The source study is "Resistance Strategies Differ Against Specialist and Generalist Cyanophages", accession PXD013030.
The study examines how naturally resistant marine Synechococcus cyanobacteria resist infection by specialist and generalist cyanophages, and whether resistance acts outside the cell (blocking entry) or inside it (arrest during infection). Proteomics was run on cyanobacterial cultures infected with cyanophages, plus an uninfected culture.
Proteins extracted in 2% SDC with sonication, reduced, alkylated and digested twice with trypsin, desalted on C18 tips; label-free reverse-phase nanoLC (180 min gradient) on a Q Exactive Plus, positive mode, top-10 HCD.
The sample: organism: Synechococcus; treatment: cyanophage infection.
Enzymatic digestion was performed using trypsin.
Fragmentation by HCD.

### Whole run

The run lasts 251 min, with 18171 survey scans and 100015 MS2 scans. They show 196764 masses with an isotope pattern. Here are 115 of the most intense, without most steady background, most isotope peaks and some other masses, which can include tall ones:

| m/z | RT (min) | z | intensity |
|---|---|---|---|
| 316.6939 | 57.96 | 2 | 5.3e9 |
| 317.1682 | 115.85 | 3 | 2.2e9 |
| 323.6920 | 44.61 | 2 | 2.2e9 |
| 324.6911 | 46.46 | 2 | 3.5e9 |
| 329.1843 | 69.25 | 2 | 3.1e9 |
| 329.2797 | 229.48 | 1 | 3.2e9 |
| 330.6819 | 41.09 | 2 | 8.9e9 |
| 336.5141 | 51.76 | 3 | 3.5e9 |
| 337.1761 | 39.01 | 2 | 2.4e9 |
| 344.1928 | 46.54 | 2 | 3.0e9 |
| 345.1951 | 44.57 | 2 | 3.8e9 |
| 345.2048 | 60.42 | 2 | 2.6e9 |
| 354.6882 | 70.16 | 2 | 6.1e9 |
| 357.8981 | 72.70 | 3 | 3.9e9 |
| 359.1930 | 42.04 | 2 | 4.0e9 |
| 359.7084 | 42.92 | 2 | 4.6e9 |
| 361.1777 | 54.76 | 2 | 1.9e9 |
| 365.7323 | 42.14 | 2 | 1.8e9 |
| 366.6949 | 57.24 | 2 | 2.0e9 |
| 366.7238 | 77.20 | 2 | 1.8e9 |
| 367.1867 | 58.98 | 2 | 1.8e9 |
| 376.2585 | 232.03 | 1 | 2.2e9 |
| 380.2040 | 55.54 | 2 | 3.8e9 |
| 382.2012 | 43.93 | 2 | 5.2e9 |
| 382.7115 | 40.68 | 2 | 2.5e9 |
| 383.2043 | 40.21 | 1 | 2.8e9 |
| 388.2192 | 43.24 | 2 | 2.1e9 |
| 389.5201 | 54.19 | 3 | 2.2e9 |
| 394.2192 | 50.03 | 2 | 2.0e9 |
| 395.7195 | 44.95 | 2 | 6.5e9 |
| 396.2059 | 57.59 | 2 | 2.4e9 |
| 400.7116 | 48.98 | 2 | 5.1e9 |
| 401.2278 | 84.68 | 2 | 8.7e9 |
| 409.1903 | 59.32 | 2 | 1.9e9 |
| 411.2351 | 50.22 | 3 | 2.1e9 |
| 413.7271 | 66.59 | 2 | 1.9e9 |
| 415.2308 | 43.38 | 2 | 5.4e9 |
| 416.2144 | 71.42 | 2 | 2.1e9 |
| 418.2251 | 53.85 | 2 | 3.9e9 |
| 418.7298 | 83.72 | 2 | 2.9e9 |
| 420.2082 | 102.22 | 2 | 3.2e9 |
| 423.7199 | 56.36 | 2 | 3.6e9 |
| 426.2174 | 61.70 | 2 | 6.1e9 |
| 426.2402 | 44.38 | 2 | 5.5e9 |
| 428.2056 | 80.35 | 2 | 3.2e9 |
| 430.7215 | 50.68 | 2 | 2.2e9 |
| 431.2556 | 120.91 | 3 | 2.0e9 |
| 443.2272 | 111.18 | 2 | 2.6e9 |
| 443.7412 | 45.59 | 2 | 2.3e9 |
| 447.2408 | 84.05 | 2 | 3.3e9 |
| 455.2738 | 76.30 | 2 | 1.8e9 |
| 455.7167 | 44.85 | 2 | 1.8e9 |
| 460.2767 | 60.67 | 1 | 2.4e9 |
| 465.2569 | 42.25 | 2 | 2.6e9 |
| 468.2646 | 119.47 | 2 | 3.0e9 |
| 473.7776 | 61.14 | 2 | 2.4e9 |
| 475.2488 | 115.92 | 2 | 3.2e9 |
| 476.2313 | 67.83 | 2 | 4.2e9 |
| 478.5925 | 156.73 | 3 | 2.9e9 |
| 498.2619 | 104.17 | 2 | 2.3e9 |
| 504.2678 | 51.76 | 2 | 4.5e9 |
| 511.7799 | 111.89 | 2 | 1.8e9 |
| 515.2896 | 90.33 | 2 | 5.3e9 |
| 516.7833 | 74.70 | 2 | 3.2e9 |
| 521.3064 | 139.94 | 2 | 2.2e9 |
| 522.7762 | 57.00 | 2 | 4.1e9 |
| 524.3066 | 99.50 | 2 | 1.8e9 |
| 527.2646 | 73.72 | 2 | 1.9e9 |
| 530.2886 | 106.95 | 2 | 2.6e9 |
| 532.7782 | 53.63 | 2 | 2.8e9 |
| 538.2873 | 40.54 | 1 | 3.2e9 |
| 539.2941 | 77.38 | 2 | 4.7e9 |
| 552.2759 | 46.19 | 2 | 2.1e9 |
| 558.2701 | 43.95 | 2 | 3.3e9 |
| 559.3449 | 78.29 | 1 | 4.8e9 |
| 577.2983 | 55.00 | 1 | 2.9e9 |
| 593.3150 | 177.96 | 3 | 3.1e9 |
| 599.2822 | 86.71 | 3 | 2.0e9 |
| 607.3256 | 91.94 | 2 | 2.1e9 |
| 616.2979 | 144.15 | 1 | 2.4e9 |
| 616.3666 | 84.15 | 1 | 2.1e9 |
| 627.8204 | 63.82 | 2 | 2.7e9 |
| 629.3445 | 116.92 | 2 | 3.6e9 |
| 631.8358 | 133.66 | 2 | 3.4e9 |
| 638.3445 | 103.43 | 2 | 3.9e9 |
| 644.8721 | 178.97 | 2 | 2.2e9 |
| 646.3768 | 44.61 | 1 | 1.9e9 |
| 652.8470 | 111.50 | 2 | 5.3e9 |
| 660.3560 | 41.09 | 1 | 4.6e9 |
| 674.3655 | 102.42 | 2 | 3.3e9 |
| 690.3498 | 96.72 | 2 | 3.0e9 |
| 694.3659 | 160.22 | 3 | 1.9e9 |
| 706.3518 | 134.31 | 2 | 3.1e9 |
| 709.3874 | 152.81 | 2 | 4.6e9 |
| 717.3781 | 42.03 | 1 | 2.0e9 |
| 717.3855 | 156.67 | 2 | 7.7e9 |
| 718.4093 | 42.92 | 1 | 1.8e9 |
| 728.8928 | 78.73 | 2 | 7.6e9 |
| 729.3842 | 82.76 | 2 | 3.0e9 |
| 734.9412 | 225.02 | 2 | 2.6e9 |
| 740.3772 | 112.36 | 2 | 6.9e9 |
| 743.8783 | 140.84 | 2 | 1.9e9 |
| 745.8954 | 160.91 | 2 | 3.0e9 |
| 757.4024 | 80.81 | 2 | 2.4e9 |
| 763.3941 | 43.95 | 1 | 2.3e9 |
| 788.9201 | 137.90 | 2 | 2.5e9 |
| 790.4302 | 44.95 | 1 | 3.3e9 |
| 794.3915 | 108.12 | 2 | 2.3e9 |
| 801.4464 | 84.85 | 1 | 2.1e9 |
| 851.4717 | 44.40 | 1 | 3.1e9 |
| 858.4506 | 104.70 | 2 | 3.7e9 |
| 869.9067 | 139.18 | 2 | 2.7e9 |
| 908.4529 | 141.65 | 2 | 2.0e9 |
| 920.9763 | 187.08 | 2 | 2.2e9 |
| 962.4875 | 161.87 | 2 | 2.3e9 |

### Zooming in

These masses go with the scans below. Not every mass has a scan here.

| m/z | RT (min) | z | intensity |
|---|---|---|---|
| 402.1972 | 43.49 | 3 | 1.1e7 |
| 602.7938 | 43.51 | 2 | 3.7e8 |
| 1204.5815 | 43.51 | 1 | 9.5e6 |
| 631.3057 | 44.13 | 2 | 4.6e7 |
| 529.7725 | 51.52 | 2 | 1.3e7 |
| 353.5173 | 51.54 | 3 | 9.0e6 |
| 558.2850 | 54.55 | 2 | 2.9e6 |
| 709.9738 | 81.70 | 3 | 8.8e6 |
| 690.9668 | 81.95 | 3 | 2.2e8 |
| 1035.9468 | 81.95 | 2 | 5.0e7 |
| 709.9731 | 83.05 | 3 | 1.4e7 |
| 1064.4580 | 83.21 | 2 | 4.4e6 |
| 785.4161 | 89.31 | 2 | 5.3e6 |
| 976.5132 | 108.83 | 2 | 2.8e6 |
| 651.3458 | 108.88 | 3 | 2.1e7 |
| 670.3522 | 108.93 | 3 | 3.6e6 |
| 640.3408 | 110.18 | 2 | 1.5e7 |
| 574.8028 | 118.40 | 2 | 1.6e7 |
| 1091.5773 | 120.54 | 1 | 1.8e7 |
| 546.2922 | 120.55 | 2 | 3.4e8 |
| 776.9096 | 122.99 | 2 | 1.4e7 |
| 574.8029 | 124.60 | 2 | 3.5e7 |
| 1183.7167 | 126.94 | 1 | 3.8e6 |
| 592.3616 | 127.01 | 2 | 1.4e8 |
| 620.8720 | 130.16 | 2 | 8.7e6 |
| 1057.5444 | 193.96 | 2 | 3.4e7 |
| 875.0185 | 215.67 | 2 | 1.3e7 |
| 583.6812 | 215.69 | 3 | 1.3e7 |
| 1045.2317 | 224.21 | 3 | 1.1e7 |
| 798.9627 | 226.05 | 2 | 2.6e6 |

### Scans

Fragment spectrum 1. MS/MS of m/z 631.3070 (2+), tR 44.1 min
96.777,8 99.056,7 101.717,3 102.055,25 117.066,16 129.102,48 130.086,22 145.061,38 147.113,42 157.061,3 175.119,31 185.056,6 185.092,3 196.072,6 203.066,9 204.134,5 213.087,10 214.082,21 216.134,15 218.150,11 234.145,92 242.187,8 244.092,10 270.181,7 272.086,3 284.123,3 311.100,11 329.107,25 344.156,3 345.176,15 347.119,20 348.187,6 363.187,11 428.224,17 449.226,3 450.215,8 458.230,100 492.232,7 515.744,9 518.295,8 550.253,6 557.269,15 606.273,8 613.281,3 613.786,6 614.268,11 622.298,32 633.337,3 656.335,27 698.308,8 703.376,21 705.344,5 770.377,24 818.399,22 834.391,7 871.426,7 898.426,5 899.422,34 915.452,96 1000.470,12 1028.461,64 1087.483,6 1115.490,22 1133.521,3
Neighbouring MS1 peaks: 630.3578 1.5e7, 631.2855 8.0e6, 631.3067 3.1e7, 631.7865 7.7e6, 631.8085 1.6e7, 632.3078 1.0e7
Candidate: (cam)-RVDEVNEESK, tentative, 55%; alternatively RVD(cam)EVNEESK, doubtful, 15%; alternatively another sequence or form, doubtful, 30%
The site of the modification is ambiguous.
Assigned peaks (top candidate):
* 102.06 = E immonium
* 129.10 = y1-H2O+
* 130.09 = y1-NH3+
* 147.11 = y1+
* 216.13 = y2-H2O+
* 234.15 = y2+
* 244.09 = internal NE
* 345.18 = y3-H2O+
* 363.19 = y3+
* 428.22 = b3+
* 450.22 = b7++
* 492.23 = y4+
* 515.74 = y9-H2O++
* 557.27 = b4+
* 606.27 = y5+
* 622.30 = parent-H2O++
* 656.34 = b5+
* 705.34 = y6+
* 770.38 = b6+
* 834.39 = y7+
* 871.43 = a7+
* 899.42 = b7+
* 1000.47 = a8+
* 1028.46 = b8+
* 1115.49 = b9+

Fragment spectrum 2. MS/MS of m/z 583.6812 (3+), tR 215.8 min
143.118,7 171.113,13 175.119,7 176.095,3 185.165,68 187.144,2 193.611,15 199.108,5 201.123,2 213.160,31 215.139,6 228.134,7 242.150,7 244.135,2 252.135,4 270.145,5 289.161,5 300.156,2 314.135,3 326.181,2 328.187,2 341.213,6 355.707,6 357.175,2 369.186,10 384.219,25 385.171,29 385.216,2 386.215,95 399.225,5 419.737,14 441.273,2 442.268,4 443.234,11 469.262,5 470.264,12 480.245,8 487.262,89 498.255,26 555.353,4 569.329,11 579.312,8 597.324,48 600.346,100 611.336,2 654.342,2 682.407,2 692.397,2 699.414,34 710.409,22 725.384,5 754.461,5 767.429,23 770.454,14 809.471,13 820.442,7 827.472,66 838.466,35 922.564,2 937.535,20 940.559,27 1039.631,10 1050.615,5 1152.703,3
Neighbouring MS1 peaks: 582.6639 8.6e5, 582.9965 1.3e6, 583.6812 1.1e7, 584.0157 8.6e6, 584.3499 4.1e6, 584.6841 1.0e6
Candidate: LVPTADLVIGAVLTPGGR, confident, 99%
Assigned peaks:
* 143.12 = internal IG-CO
* 171.11 = internal IG
* 175.12 = y1+
* 185.17 = a2+
* 187.14 = internal LT-CO
* 193.61 = y4++
* 199.11 = internal PT
* 213.16 = b2+
* 215.14 = internal LT
* 228.13 = internal GAV
* 242.15 = internal IGA
* 244.14 = y5++
* 252.14 = internal PTA-H2O
* 270.15 = internal PTA
* 289.16 = y3+
* 300.16 = internal ADL
* 328.19 = internal DLV
* 369.19 = y4-NH3+
* 385.17 = internal PTAD
* 386.22 = y4+
* 399.23 = internal ADLV
* 441.27 = internal DLVI
* 487.26 = y5+
* 498.26 = internal PTADL
* 569.33 = a6+
* 579.31 = b6-H2O+
* 597.32 = b6+
* 600.35 = y6+
* 692.40 = b7-H2O+
* 699.41 = y7+
* 710.41 = b7+
* 770.45 = y8+
* 809.47 = b8+
* 827.47 = y9+
* 922.56 = b9+
* 940.56 = y10+
* 1039.63 = y11+
* 1050.62 = b11+
* 1152.70 = y12+

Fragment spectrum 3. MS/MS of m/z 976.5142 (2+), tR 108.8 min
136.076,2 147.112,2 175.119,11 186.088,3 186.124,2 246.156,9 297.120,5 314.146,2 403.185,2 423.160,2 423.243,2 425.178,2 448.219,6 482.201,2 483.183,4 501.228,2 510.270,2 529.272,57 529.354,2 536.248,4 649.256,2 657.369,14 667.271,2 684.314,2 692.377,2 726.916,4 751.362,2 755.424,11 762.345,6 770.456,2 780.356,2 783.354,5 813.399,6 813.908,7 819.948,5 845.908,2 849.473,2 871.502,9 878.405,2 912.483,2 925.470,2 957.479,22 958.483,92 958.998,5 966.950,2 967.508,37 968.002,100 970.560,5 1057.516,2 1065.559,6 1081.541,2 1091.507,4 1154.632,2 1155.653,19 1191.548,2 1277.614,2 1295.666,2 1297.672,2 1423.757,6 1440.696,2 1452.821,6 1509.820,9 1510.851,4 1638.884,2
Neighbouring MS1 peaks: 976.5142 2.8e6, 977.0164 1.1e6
Candidate: QGQEGPSLGQVTLKPGEAR, confident, 99%
Assigned peaks:
* 175.12 = y1+
* 186.09 = b2+
* 246.16 = y2+
* 297.12 = b3-NH3+
* 314.15 = b3+
* 425.18 = b4-H2O+
* 482.20 = b5-H2O+
* 483.18 = b5-NH3+
* 529.27 = y5+
* 657.37 = y6+
* 667.27 = b7-NH3+
* 726.92 = y14++
* 755.42 = y15++
* 770.46 = y7+
* 780.36 = b8-NH3+
* 819.95 = y16++
* 871.50 = y8+
* 912.48 = y18++
* 967.51 = parent-H2O++
* 968.00 = parent-NH3++
* 970.56 = y9+
* 1081.54 = b11+
* 1155.65 = y11+
* 1295.67 = b13+
* 1423.76 = b14+
* 1452.82 = y14+
* 1509.82 = y15+
* 1638.88 = y16+

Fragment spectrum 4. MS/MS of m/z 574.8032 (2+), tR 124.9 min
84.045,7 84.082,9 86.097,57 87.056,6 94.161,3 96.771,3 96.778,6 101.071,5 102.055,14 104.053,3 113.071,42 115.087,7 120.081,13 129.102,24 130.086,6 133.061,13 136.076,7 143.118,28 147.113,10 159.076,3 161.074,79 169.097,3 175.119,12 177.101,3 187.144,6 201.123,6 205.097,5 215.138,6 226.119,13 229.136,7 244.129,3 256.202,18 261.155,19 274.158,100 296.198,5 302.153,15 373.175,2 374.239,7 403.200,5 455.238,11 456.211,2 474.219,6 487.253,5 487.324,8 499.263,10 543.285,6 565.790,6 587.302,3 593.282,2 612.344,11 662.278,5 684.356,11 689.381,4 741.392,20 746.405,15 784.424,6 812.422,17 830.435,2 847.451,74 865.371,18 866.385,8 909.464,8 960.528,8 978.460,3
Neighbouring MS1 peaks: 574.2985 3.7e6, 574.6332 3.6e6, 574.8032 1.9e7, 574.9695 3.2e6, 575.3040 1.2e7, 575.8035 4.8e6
Candidate: (cam)-MLTGSDLLNK, leaning, 80%; alternatively M(cam)LTGSDLLNK, doubtful, 10%
The site of the modification is ambiguous.
Assigned peaks (top candidate):
* 84.08 = K-NH3 immonium
* 86.10 = L/I immonium
* 87.06 = N immonium
* 104.05 = M immonium
* 129.10 = y1-H2O+
* 130.09 = y1-NH3+
* 147.11 = y1+
* 159.08 = internal TG
* 161.07 = a1+
* 187.14 = internal LT-CO
* 215.14 = internal LT
* 244.13 = y2-NH3+
* 261.16 = y2+
* 274.16 = a2+
* 302.15 = b2+
* 374.24 = y3+
* 403.20 = b3+
* 487.32 = y4+
* 565.79 = parent-H2O++
* 662.28 = b6+
* 689.38 = y6+
* 746.41 = y7+
* 847.45 = y8+
* 960.53 = y9+

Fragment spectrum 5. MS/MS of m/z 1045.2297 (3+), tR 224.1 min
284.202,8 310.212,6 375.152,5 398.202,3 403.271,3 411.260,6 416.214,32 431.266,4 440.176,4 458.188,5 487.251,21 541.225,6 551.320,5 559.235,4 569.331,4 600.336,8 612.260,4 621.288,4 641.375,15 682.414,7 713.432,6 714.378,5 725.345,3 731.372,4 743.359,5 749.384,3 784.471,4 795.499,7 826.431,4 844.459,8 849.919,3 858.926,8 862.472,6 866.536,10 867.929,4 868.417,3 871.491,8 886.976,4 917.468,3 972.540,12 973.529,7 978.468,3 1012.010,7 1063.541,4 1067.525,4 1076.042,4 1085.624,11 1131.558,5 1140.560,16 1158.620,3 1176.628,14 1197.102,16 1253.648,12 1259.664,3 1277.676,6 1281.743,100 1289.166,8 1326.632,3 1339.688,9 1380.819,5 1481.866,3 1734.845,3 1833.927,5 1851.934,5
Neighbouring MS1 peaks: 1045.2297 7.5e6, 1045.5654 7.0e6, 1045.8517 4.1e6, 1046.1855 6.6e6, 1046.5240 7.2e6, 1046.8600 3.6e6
Candidate: LVAFSGSSISNITGTDTTVPVLTSALLAPDGK picked at isotope +1, confident, 99%
Assigned peaks:
* 310.21 = internal PVL
* 375.15 = internal TGTD
* 398.20 = y4-H2O+
* 403.27 = a4+
* 411.26 = internal PVLT
* 416.21 = y4+
* 431.27 = b4+
* 487.25 = y5+
* 569.33 = internal PVLTSA
* 600.34 = y6+
* 641.38 = y13++
* 731.37 = b8-H2O+
* 749.38 = b8+
* 844.46 = b9-H2O+
* 862.47 = b9+
* 871.49 = y9+
* 972.54 = y10+
* 1063.54 = b11+
* 1085.62 = y11+
* 1158.62 = b12-H2O+
* 1176.63 = b12+
* 1259.66 = b13-H2O+
* 1277.68 = b13+
* 1281.74 = y13+
* 1380.82 = y14+
* 1481.87 = y15+
* 1734.85 = b18-H2O+
* 1833.93 = b19-H2O+
* 1851.93 = b19+

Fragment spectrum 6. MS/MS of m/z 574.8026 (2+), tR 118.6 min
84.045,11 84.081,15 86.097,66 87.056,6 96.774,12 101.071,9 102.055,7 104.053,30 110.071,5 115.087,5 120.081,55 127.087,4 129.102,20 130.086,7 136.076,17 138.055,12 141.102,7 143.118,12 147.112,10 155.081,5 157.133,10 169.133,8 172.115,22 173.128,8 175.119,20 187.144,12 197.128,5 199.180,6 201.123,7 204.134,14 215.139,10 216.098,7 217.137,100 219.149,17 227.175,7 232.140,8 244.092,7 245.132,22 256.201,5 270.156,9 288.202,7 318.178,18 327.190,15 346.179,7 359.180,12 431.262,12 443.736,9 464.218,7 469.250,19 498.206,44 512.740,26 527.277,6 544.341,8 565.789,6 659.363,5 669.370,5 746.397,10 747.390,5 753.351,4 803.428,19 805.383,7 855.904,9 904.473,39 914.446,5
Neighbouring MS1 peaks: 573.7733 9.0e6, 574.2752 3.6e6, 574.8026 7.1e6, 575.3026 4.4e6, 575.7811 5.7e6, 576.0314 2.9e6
Candidate: no confident match

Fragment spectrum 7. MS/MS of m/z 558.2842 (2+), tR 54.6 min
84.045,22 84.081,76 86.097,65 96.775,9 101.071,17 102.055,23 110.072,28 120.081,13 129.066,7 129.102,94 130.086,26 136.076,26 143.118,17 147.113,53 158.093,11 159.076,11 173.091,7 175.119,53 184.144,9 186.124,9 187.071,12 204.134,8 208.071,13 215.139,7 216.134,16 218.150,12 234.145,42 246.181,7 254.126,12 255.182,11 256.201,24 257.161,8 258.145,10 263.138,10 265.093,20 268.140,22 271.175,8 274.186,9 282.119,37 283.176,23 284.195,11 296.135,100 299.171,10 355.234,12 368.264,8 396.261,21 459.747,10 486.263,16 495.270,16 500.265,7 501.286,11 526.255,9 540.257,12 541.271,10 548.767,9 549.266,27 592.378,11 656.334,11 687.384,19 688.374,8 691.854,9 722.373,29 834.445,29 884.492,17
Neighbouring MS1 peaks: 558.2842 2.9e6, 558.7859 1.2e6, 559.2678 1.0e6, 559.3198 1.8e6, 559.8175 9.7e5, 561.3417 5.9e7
Candidate: (cam)-SHFGINQQK, doubtful, 35%; alternatively SH(cam)FGINQQK, doubtful, 35%; alternatively another sequence or form, doubtful, 30%
The site of the modification is ambiguous.
Assigned peaks (top candidate):
* 84.05 = Q-NH3 immonium
* 84.08 = K-NH3 immonium
* 86.10 = L/I immonium
* 101.07 = Q immonium
* 110.07 = H immonium
* 120.08 = F immonium
* 129.10 = y1-H2O+
* 130.09 = y1-NH3+
* 147.11 = y1+
* 254.13 = a2+
* 257.16 = y2-H2O+
* 258.15 = y2-NH3+
* 282.12 = b2+
* 687.38 = y6+
* 834.45 = y7+

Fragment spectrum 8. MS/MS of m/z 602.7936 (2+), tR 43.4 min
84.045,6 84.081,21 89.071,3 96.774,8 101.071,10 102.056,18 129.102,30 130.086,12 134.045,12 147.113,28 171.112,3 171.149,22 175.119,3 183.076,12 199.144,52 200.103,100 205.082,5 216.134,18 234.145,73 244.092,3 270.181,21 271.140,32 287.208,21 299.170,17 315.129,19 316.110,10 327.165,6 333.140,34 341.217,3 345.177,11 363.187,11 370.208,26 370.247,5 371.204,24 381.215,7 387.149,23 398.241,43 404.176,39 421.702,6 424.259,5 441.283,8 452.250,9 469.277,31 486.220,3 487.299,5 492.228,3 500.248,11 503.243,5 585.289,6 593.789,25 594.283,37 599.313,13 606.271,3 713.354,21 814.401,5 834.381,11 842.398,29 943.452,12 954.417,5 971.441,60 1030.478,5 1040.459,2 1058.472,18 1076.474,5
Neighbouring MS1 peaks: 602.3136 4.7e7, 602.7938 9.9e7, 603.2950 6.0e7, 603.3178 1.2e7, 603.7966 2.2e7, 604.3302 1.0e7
Candidate: RVDEVNEESK, confident, 99%
Assigned peaks:
* 84.05 = E-H2O immonium
* 84.08 = K-NH3 immonium
* 102.06 = E immonium
* 129.10 = y1-H2O+
* 130.09 = y1-NH3+
* 147.11 = y1+
* 216.13 = y2-H2O+
* 234.15 = y2+
* 345.18 = y3-H2O+
* 363.19 = y3+
* 371.20 = b3+
* 421.70 = b7++
* 486.22 = b8++
* 492.23 = y4+
* 500.25 = b4+
* 593.79 = parent-H2O++
* 594.28 = parent-NH3++
* 599.31 = b5+
* 606.27 = y5+
* 713.35 = b6+
* 814.40 = a7+
* 834.38 = y7+
* 842.40 = b7+
* 943.45 = a8+
* 954.42 = b8-NH3+
* 971.44 = b8+
* 1030.48 = a9+
* 1040.46 = b9-H2O+
* 1058.47 = b9+

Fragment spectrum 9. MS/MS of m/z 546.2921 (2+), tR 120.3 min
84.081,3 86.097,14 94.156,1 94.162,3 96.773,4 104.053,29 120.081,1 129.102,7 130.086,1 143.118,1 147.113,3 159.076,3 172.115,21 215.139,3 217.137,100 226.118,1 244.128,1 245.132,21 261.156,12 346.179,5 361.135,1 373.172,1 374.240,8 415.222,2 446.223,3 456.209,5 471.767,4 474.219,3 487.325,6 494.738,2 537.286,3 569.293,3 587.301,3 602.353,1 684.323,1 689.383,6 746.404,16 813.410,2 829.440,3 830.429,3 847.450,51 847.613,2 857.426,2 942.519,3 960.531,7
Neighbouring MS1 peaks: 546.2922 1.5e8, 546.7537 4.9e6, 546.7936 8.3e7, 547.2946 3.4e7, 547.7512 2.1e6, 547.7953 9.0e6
Candidate: MLTGSDLLNK, confident, 99%
Assigned peaks:
* 84.08 = K-NH3 immonium
* 86.10 = L/I immonium
* 104.05 = M immonium
* 129.10 = y1-H2O+
* 130.09 = y1-NH3+
* 147.11 = y1+
* 159.08 = internal TG
* 215.14 = internal LT
* 217.14 = a2+
* 244.13 = y2-NH3+
* 245.13 = b2+
* 261.16 = y2+
* 346.18 = b3+
* 361.14 = internal TGSD
* 373.17 = internal GSDL
* 374.24 = y3+
* 415.22 = y8-H2O++
* 471.77 = y9-H2O++
* 487.33 = y4+
* 537.29 = parent-H2O++
* 602.35 = y5+
* 689.38 = y6+
* 746.40 = y7+
* 813.41 = b8-H2O+
* 829.44 = y8-H2O+
* 830.43 = y8-NH3+
* 847.45 = y8+
* 942.52 = y9-H2O+
* 960.53 = y9+

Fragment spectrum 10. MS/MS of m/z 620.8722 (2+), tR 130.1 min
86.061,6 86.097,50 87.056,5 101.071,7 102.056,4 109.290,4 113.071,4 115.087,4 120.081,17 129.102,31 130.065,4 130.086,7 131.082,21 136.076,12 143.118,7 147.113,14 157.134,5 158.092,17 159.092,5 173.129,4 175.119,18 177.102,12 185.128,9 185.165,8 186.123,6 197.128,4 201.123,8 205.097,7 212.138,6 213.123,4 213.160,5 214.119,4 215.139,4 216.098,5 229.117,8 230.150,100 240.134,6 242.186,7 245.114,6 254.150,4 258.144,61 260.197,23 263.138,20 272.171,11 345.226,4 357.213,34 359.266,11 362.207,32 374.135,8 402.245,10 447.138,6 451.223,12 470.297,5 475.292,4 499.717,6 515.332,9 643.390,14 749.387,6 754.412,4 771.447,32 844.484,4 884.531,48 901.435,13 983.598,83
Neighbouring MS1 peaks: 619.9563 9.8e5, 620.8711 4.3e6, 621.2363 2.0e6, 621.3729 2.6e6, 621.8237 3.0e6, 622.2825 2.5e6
Candidate: (cam)-TVVIQQLGAVR, tentative, 50%; alternatively another sequence or form, tentative, 50%
Assigned peaks:
* 86.10 = L/I immonium
* 101.07 = Q immonium
* 131.08 = a1+
* 158.09 = y1-NH3+
* 175.12 = y1+
* 185.17 = internal VI-CO
* 213.16 = internal VI
* 230.15 = a2+
* 240.13 = b2-H2O+
* 258.14 = b2+
* 345.23 = y3+
* 357.21 = b3+
* 402.25 = y4+
* 470.30 = b4+
* 515.33 = y5+
* 643.39 = y6+
* 771.45 = y7+
* 884.53 = y8+
* 983.60 = y9+

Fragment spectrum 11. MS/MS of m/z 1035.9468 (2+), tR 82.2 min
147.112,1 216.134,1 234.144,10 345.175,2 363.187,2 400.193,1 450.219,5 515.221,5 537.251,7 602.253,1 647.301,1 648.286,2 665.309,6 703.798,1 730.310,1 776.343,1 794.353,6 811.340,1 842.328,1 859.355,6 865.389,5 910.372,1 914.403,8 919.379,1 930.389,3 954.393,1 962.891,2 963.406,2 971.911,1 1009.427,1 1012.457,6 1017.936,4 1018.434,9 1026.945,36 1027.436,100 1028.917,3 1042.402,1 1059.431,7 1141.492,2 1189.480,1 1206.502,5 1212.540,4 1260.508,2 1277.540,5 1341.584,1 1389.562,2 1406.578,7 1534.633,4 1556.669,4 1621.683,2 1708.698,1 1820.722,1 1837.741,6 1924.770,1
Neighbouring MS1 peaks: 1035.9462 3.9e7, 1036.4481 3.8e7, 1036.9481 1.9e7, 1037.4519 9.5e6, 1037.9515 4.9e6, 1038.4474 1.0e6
Candidate: QDRDSGAEAEFAEQSSESK, confident, 99%
Assigned peaks:
* 147.11 = y1+
* 216.13 = y2-H2O+
* 234.14 = y2+
* 345.18 = y3-H2O+
* 363.19 = y3+
* 400.19 = b3+
* 450.22 = y4+
* 515.22 = b4+
* 537.25 = y5+
* 602.25 = b5+
* 647.30 = y6-H2O+
* 648.29 = y6-NH3+
* 665.31 = y6+
* 703.80 = b13++
* 730.31 = b7+
* 776.34 = y7-H2O+
* 794.35 = y7+
* 811.34 = b15++
* 842.33 = b8-NH3+
* 859.36 = b8+
* 865.39 = y8+
* 910.37 = b17-H2O++
* 914.40 = y17++
* 919.38 = b17++
* 930.39 = b9+
* 962.89 = b18++
* 963.41 = y18-NH3++
* 971.91 = y18++
* 1012.46 = y9+
* 1026.95 = parent-H2O++
* 1027.44 = parent-NH3++
* 1042.40 = b10-NH3+
* 1059.43 = b10+
* 1141.49 = y10+
* 1189.48 = b11-NH3+
* 1206.50 = b11+
* 1212.54 = y11+
* 1260.51 = b12-NH3+
* 1277.54 = b12+
* 1341.58 = y12+
* 1389.56 = b13-NH3+
* 1406.58 = b13+
* 1534.63 = b14+
* 1556.67 = y15+
* 1621.68 = b15+
* 1708.70 = b16+
* 1820.72 = b17-NH3+
* 1837.74 = b17+
* 1924.77 = b18+

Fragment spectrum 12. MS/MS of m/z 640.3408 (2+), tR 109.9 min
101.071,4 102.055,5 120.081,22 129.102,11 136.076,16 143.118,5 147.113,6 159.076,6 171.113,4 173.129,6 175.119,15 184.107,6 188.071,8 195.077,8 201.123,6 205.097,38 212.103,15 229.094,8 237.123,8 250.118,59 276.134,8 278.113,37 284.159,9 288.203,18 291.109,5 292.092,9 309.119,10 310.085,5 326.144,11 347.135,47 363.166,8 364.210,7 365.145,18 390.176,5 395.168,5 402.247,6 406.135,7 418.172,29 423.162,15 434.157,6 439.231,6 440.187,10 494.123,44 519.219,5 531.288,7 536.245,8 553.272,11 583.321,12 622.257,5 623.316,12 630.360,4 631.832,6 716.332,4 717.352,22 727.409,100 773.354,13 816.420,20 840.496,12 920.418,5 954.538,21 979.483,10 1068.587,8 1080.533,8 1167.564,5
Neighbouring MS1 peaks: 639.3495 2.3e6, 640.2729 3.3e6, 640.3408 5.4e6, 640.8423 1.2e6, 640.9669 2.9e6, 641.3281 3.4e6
Candidate: NPNNLPVELNR, confident, 99%
Assigned peaks:
* 102.06 = E immonium
* 175.12 = y1+
* 184.11 = a2+
* 195.08 = b2-NH3+
* 212.10 = b2+
* 309.12 = b3-NH3+
* 326.14 = b3+
* 364.21 = y6++
* 402.25 = y3+
* 423.16 = b4-NH3+
* 439.23 = internal PNNL
* 440.19 = b4+
* 531.29 = y4+
* 536.25 = b5-NH3+
* 553.27 = b5+
* 583.32 = y10++
* 630.36 = y5+
* 631.83 = parent-NH3++
* 727.41 = y6+
* 840.50 = y7+
* 954.54 = y8+
* 1068.59 = y9+

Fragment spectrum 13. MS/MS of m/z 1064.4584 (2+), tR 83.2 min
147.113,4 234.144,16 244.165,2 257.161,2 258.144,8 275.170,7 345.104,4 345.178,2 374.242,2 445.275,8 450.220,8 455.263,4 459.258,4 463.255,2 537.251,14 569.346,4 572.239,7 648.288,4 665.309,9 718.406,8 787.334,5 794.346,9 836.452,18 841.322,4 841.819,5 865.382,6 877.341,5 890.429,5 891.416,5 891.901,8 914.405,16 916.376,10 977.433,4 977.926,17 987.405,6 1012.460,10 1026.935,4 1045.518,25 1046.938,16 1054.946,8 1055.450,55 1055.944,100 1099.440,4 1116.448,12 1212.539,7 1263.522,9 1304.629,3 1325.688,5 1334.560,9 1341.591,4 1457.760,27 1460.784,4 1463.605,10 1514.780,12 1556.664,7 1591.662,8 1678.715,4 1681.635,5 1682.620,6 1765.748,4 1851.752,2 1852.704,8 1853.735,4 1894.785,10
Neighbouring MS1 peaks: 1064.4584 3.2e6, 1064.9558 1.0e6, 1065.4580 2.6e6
Relative to scan 11, this peptide measures about 57.02 Da heavier. Recurring here: scan 11's y6+, y7+, y8+, y9+, y11+, y12+, y15+ and y17++. Moved by the same mass: scan 11's b4+ to 572.24, b7+ to 787.33, b8+ to 916.38, b9+ to 987.41, b10+ to 1116.45.
Candidate: (cam)-QDRDSGAEAEFAEQSSESK, leaning, 65%; alternatively QD(cam)RDSGAEAEFAEQSSESK, doubtful, 10%; alternatively another sequence or form, doubtful, 25%
The site of the modification is ambiguous.
Assigned peaks (top candidate):
* 147.11 = y1+
* 234.14 = y2+
* 345.18 = y3-H2O+
* 450.22 = y4+
* 537.25 = y5+
* 572.24 = b4+
* 648.29 = y6-NH3+
* 665.31 = y6+
* 787.33 = b7+
* 794.35 = y7+
* 865.38 = y8+
* 914.41 = y17++
* 916.38 = b8+
* 987.41 = b9+
* 1012.46 = y9+
* 1055.45 = parent-H2O++
* 1055.94 = parent-NH3++
* 1099.44 = b10-NH3+
* 1116.45 = b10+
* 1212.54 = y11+
* 1263.52 = b11+
* 1334.56 = b12+
* 1341.59 = y12+
* 1463.61 = b13+
* 1556.66 = y15+
* 1591.66 = b14+
* 1894.79 = b17+

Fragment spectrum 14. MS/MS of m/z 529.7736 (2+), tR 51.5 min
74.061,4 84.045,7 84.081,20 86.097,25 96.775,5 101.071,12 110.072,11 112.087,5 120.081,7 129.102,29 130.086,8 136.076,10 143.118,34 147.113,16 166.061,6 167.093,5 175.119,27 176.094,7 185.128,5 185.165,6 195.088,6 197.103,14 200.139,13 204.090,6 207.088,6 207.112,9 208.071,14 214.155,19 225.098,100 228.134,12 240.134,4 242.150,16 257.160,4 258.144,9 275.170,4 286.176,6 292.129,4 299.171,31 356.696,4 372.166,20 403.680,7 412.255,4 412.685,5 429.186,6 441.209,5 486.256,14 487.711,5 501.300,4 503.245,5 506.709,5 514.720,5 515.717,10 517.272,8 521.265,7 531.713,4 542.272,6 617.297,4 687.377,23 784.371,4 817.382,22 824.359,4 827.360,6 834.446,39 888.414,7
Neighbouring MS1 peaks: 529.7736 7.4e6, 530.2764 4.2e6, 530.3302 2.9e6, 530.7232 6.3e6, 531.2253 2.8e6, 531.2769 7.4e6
Candidate: SHFGINQQK, confident, 99%
Assigned peaks:
* 84.05 = Q-NH3 immonium
* 84.08 = K-NH3 immonium
* 86.10 = L/I immonium
* 101.07 = Q immonium
* 110.07 = H immonium
* 120.08 = F immonium
* 129.10 = y1-H2O+
* 130.09 = y1-NH3+
* 147.11 = y1+
* 197.10 = a2+
* 200.14 = internal IN-CO
* 207.09 = b2-H2O+
* 225.10 = b2+
* 228.13 = internal IN
* 257.16 = y2-H2O+
* 258.14 = y2-NH3+
* 275.17 = y2+
* 372.17 = b3+
* 429.19 = b4+
* 486.26 = y8++
* 517.27 = y4+
* 542.27 = b5+
* 687.38 = y6+
* 784.37 = b7+
* 834.45 = y7+

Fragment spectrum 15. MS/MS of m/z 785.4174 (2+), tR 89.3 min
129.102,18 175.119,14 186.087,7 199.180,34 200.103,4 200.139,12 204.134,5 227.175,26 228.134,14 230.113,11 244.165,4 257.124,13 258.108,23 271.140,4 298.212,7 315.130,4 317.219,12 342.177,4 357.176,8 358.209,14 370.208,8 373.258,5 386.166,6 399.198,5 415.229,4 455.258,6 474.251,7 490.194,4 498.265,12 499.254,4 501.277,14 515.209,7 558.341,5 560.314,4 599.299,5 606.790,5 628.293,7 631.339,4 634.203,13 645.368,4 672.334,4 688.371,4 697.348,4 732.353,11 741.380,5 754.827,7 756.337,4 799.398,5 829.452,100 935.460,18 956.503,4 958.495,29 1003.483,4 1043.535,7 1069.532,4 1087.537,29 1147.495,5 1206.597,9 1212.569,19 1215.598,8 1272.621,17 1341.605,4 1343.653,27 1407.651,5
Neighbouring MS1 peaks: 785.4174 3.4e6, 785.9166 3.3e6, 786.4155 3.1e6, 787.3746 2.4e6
Candidate: LIAGQEEPSSGQVVR, confident, 99%
Assigned peaks:
* 175.12 = y1+
* 186.09 = internal GQ
* 199.18 = a2+
* 200.14 = internal QV-CO
* 227.18 = b2+
* 228.13 = internal QV
* 230.11 = internal QE-CO
* 257.12 = internal AGQ
* 258.11 = internal QE
* 298.21 = b3+
* 315.13 = internal GQE
* 370.21 = internal IAGQ
* 373.26 = y3+
* 386.17 = internal AGQE
* 415.23 = y8++
* 558.34 = y5+
* 599.30 = y11-H2O++
* 628.29 = y12-NH3++
* 645.37 = y6+
* 672.33 = y13++
* 741.38 = b7+
* 829.45 = y8+
* 958.50 = y9+
* 1087.54 = y10+
* 1215.60 = y11+
* 1272.62 = y12+
* 1343.65 = y13+

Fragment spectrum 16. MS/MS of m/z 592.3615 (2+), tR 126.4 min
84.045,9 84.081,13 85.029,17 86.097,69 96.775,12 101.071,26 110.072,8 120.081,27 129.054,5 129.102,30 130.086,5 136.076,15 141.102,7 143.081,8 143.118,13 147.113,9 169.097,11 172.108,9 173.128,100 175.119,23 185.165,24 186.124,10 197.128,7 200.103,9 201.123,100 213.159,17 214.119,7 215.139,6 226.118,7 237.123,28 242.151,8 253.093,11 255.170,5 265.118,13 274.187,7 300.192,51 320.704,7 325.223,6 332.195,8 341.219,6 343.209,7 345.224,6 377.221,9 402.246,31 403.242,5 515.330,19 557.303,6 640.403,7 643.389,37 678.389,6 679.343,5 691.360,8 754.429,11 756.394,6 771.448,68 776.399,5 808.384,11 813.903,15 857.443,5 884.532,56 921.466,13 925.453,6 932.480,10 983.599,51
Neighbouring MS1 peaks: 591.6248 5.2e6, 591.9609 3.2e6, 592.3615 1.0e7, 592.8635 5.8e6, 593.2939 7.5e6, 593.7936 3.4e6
Candidate: TVVIQQLGAVR, confident, 99%
Assigned peaks:
* 84.05 = Q-NH3 immonium
* 86.10 = L/I immonium
* 101.07 = Q immonium
* 173.13 = a2+
* 175.12 = y1+
* 185.17 = internal VI-CO
* 201.12 = b2+
* 213.16 = internal VI
* 242.15 = internal IQ
* 274.19 = y2+
* 300.19 = b3+
* 341.22 = internal VIQ
* 345.22 = y3+
* 402.25 = y4+
* 515.33 = y5+
* 643.39 = y6+
* 771.45 = y7+
* 884.53 = y8+
* 983.60 = y9+

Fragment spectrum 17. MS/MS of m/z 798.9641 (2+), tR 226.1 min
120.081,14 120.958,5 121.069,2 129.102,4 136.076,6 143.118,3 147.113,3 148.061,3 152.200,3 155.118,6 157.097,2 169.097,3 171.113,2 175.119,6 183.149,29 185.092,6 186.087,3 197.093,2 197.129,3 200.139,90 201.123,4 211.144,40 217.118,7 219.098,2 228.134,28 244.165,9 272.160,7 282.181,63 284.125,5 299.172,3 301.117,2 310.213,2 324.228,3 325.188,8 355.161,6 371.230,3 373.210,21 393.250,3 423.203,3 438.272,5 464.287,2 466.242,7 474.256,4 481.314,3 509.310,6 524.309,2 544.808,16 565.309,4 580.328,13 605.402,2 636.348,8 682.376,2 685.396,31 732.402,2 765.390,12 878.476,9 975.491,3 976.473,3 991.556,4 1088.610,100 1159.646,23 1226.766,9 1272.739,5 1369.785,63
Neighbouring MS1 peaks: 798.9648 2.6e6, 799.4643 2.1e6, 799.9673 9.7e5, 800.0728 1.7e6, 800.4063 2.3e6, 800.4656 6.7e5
Candidate: (cam)-GLPLAPLLEAVGSFR, leaning, 70%; alternatively another sequence or form, doubtful, 30%
Assigned peaks:
* 120.08 = F immonium
* 129.10 = internal VG-CO
* 143.12 = internal AV-CO
* 157.10 = internal VG
* 169.10 = internal AP
* 171.11 = internal AV
* 175.12 = y1+
* 183.15 = internal LP-CO
* 200.14 = a2+
* 211.14 = internal LP
* 228.13 = b2+
* 282.18 = internal PLA
* 324.23 = internal LPL
* 325.19 = b3+
* 438.27 = b4+
* 466.24 = y4+
* 481.31 = a5+
* 509.31 = b5+
* 524.31 = internal PLLEA
* 544.81 = y10++
* 565.31 = y5+
* 580.33 = y11++
* 605.40 = internal PLAPLL
* 636.35 = y6+
* 685.40 = y13++
* 765.39 = y7+
* 878.48 = y8+
* 991.56 = y9+
* 1088.61 = y10+
* 1159.65 = y11+
* 1272.74 = y12+
* 1369.79 = y13+

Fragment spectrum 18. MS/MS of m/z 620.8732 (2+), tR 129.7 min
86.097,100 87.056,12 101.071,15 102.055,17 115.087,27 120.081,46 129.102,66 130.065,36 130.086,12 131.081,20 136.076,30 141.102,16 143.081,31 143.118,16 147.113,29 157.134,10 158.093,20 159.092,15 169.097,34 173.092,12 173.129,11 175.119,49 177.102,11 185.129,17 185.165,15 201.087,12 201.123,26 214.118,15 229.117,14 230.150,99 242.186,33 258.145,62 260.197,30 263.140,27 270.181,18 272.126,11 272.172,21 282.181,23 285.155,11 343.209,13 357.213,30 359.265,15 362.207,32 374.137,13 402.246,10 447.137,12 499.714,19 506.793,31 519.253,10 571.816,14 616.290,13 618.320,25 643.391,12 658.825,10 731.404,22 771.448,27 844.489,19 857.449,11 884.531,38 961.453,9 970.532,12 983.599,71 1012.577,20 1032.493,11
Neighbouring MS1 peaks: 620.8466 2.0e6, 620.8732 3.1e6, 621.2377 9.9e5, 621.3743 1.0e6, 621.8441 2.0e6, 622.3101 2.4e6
Candidate: (cam)-TVVIQQLGAVR, doubtful, 35%; alternatively another sequence or form, leaning, 65%
Assigned peaks:
* 86.10 = L/I immonium
* 101.07 = Q immonium
* 131.08 = a1+
* 158.09 = y1-NH3+
* 175.12 = y1+
* 230.15 = a2+
* 258.15 = b2+
* 357.21 = b3+
* 402.25 = y4+
* 643.39 = y6+
* 771.45 = y7+
* 884.53 = y8+
* 983.60 = y9+

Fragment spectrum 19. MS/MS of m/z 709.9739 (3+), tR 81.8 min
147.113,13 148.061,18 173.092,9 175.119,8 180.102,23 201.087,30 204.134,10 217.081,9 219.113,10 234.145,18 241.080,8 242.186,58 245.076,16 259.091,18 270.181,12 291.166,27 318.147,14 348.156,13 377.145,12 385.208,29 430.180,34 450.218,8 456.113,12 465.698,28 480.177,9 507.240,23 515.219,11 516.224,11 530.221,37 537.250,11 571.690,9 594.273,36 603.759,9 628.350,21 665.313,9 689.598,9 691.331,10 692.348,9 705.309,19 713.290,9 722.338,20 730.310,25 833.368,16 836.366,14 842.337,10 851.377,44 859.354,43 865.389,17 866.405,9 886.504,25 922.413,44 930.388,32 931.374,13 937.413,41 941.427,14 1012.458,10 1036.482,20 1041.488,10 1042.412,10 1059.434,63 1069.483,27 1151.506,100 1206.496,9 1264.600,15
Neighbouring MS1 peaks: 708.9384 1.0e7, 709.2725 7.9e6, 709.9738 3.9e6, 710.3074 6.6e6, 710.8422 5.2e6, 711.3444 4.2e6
Compared with scan 11, the neutral mass is about 57.02 Da heavier. Shared peaks include that scan's b4+, b7+, b8+, b9+, b10+, b11+, y1+ and y2+. Shifted by that mass: scan 11's y4+ to 507.24, y5+ to 594.27, y6+ to 722.34, y7+ to 851.38, y8+ to 922.41.
Candidate: QDRDSGAEAEFAEQSSE(cam)SK, leaning, 65%; alternatively QDRDSGAEAEFAEQSSESK(cam), doubtful, 5%; alternatively another sequence or form, doubtful, 30%
The site of the modification is ambiguous.
Assigned peaks (top candidate):
* 147.11 = y1+
* 173.09 = internal AE-CO
* 201.09 = internal AE
* 219.11 = internal FA
* 234.15 = y2+
* 348.16 = internal AEF
* 430.18 = b8++
* 465.70 = b9++
* 507.24 = y4+
* 515.22 = b4+
* 530.22 = b10++
* 594.27 = y5+
* 603.76 = b11++
* 705.31 = y6-NH3+
* 713.29 = b7-NH3+
* 722.34 = y6+
* 730.31 = b7+
* 833.37 = y7-H2O+
* 842.34 = b8-NH3+
* 851.38 = y7+
* 859.35 = b8+
* 922.41 = y8+
* 930.39 = b9+
* 1042.41 = b10-NH3+
* 1059.43 = b10+
* 1069.48 = y9+
* 1206.50 = b11+

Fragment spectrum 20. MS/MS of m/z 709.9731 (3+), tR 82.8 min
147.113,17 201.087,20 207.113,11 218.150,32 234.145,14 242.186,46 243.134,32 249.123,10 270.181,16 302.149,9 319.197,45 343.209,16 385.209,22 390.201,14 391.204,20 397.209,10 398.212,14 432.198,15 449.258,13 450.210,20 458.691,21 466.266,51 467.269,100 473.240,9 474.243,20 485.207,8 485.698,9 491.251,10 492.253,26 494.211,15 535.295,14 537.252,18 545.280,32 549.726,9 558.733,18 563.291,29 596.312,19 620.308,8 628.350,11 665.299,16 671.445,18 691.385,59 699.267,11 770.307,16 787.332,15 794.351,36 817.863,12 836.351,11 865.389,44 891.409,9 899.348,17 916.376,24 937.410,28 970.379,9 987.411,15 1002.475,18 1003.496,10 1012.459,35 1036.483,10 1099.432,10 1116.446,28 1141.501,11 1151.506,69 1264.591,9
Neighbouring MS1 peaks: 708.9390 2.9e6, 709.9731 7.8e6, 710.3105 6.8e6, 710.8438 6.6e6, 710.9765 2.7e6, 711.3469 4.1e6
Candidate: QD(cam)RDSGAEAEFAEQSSESK, doubtful, 25%; alternatively QDRD(cam)SGAEAEFAEQSSESK, doubtful, 20%; alternatively (cam)-QDRDSGAEAEFAEQSSESK, doubtful, 5%; alternatively another sequence or form, tentative, 50%
The site of the modification is ambiguous.
Assigned peaks (top candidate):
* 147.11 = y1+
* 234.15 = y2+
* 458.69 = b8++
* 485.21 = b9-H2O++
* 485.70 = b9-NH3++
* 494.21 = b9++
* 537.25 = y5+
* 549.73 = b10-H2O++
* 558.73 = b10++
* 699.27 = b6-NH3+
* 770.31 = b7-NH3+
* 787.33 = b7+
* 794.35 = y7+
* 836.35 = y16++
* 865.39 = y8+
* 899.35 = b8-NH3+
* 916.38 = b8+
* 970.38 = b9-NH3+
* 987.41 = b9+
* 1012.46 = y9+
* 1099.43 = b10-NH3+
* 1116.45 = b10+
* 1141.50 = y10+

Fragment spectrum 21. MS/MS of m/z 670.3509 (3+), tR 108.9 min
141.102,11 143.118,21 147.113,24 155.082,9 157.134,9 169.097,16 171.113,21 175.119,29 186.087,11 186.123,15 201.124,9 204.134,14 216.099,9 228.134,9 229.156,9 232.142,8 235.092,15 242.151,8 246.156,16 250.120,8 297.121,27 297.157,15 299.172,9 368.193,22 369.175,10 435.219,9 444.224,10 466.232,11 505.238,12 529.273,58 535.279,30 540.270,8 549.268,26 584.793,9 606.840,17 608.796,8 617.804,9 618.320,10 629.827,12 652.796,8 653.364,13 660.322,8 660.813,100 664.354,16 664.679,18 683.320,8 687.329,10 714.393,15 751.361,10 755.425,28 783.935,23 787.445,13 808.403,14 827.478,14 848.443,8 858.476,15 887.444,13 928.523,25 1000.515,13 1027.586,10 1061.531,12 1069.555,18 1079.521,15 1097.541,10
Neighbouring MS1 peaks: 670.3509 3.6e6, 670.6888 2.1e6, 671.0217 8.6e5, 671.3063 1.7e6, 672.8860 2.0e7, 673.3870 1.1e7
Relative to scan 3, the neutral mass is about 57.02 Da heavier. Shared peaks include scan 3's b2+, y1+, y2+ and y5+. Shifted by that mass, divided by the ion's charge: scan 3's y6+ to 714.39, y7+ to 827.48, y8+ to 928.52, y9+ to 1027.59, y14++ to 755.43.
Candidate: QGQEGPSLGQVTLK(cam)PGEAR, fairly confident, 90%
Assigned peaks:
* 175.12 = y1+
* 186.09 = b2+
* 246.16 = y2+
* 297.12 = b3-NH3+
* 299.17 = internal LGQ
* 529.27 = y5+
* 606.84 = y11++
* 664.35 = parent-H2O+++
* 664.68 = parent-NH3+++
* 714.39 = y6+
* 755.43 = y14++
* 783.94 = y15++
* 827.48 = y7+
* 928.52 = y8+
* 1027.59 = y9+

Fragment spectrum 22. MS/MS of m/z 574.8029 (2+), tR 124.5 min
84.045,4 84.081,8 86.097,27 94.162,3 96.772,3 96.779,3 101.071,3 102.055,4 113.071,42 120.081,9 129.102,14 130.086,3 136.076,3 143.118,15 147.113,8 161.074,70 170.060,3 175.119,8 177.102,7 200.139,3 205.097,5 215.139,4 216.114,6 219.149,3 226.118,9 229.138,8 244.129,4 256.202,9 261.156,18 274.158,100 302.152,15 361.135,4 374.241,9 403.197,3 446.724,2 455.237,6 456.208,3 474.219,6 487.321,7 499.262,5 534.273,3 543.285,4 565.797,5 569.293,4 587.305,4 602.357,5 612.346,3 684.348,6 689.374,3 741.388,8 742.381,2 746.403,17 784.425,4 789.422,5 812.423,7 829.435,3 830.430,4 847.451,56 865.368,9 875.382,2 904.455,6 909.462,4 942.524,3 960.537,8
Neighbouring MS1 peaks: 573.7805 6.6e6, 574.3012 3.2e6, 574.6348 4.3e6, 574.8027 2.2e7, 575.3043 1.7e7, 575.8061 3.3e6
Relative to scan 9, the neutral mass is about 57.02 Da heavier. The peaks in common include scan 9's y2+, y3+, y4+, y5+, y6+, y7+, y8+ and y9+. Moved by the same mass: that scan's b2+ to 302.15, b3+ to 403.20.
Candidate: (cam)-MLTGSDLLNK, leaning, 70%; alternatively M(cam)LTGSDLLNK, doubtful, 15%
The site of the modification is ambiguous.
Assigned peaks (top candidate):
* 84.08 = K-NH3 immonium
* 86.10 = L/I immonium
* 129.10 = y1-H2O+
* 130.09 = y1-NH3+
* 147.11 = y1+
* 161.07 = a1+
* 215.14 = internal LT
* 244.13 = y2-NH3+
* 261.16 = y2+
* 274.16 = a2+
* 302.15 = b2+
* 361.14 = internal TGSD
* 374.24 = y3+
* 403.20 = b3+
* 487.32 = y4+
* 565.80 = parent-H2O++
* 602.36 = y5+
* 689.37 = y6+
* 746.40 = y7+
* 829.44 = y8-H2O+
* 830.43 = y8-NH3+
* 847.45 = y8+
* 942.52 = y9-H2O+
* 960.54 = y9+

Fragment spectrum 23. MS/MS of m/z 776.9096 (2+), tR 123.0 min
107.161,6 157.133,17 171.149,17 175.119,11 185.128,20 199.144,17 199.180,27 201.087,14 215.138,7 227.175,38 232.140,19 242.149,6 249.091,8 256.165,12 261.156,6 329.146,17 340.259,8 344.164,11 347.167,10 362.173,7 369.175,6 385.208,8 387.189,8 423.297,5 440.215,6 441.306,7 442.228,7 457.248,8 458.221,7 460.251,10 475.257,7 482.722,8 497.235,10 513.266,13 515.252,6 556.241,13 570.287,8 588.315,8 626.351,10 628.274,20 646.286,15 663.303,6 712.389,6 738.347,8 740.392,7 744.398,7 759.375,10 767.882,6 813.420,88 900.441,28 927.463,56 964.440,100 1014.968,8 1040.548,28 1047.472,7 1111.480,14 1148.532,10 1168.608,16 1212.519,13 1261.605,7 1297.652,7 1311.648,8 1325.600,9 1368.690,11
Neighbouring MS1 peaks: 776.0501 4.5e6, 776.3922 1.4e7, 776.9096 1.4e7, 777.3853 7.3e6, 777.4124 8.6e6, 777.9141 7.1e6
Candidate: AIAEQLNPQQLDGR, confident, 99%
Assigned peaks:
* 157.13 = a2+
* 175.12 = y1+
* 185.13 = b2+
* 232.14 = y2+
* 256.17 = b3+
* 329.15 = internal AEQ
* 347.17 = y3+
* 385.21 = b4+
* 442.23 = internal IAEQ
* 460.25 = y4+
* 513.27 = b5+
* 588.32 = y5+
* 626.35 = b6+
* 740.39 = b7+
* 813.42 = y7+
* 927.46 = y8+
* 1040.55 = y9+
* 1168.61 = y10+
* 1297.65 = y11+
* 1368.69 = y12+
Apparently also in the isolation window: LILTM(ox)PESM(ox)SIER [z=2] - b2+ 227.18, b3+ 340.26, b4+ 441.31, y6+ 738.35, y8+ 964.44, y9+ 1111.48, y10+ 1212.52, y11+ 1325.60

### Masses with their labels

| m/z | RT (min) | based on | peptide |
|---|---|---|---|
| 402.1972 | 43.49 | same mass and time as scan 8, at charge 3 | RVDEVNEESK |
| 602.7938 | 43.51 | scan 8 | RVDEVNEESK |
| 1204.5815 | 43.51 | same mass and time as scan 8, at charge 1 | RVDEVNEESK |
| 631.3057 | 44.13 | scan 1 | (cam)-RVDEVNEESK (uncertain) |
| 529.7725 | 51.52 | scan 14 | SHFGINQQK |
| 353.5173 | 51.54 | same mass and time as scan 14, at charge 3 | SHFGINQQK |
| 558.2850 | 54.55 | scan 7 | (cam)-SHFGINQQK (only a guess) |
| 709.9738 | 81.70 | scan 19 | QDRDSGAEAEFAEQSSE(cam)SK (uncertain) |
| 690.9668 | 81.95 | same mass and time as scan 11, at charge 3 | QDRDSGAEAEFAEQSSESK |
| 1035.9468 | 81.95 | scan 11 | QDRDSGAEAEFAEQSSESK |
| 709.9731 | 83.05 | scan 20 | QD(cam)RDSGAEAEFAEQSSESK (only a guess) |
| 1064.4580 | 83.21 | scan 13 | (cam)-QDRDSGAEAEFAEQSSESK (uncertain) |
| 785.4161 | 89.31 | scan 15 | LIAGQEEPSSGQVVR |
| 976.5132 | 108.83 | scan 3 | QGQEGPSLGQVTLKPGEAR |
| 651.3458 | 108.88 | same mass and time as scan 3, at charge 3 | QGQEGPSLGQVTLKPGEAR |
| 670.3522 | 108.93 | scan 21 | QGQEGPSLGQVTLK(cam)PGEAR |
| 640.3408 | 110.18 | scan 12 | NPNNLPVELNR |
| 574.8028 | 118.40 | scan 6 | no label |
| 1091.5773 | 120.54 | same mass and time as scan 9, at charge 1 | MLTGSDLLNK |
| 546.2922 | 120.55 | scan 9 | MLTGSDLLNK |
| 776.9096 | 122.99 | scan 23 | AIAEQLNPQQLDGR |
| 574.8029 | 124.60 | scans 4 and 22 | (cam)-MLTGSDLLNK (site uncertain) |
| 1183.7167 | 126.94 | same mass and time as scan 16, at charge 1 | TVVIQQLGAVR |
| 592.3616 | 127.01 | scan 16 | TVVIQQLGAVR |
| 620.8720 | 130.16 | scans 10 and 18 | (cam)-TVVIQQLGAVR (uncertain) |
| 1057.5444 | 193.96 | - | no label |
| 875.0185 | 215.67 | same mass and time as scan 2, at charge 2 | LVPTADLVIGAVLTPGGR |
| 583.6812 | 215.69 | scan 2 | LVPTADLVIGAVLTPGGR |
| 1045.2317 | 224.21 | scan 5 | LVAFSGSSISNITGTDTTVPVLTSALLAPDGK picked at isotope +1 |
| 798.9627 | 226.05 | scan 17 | (cam)-GLPLAPLLEAVGSFR (uncertain) |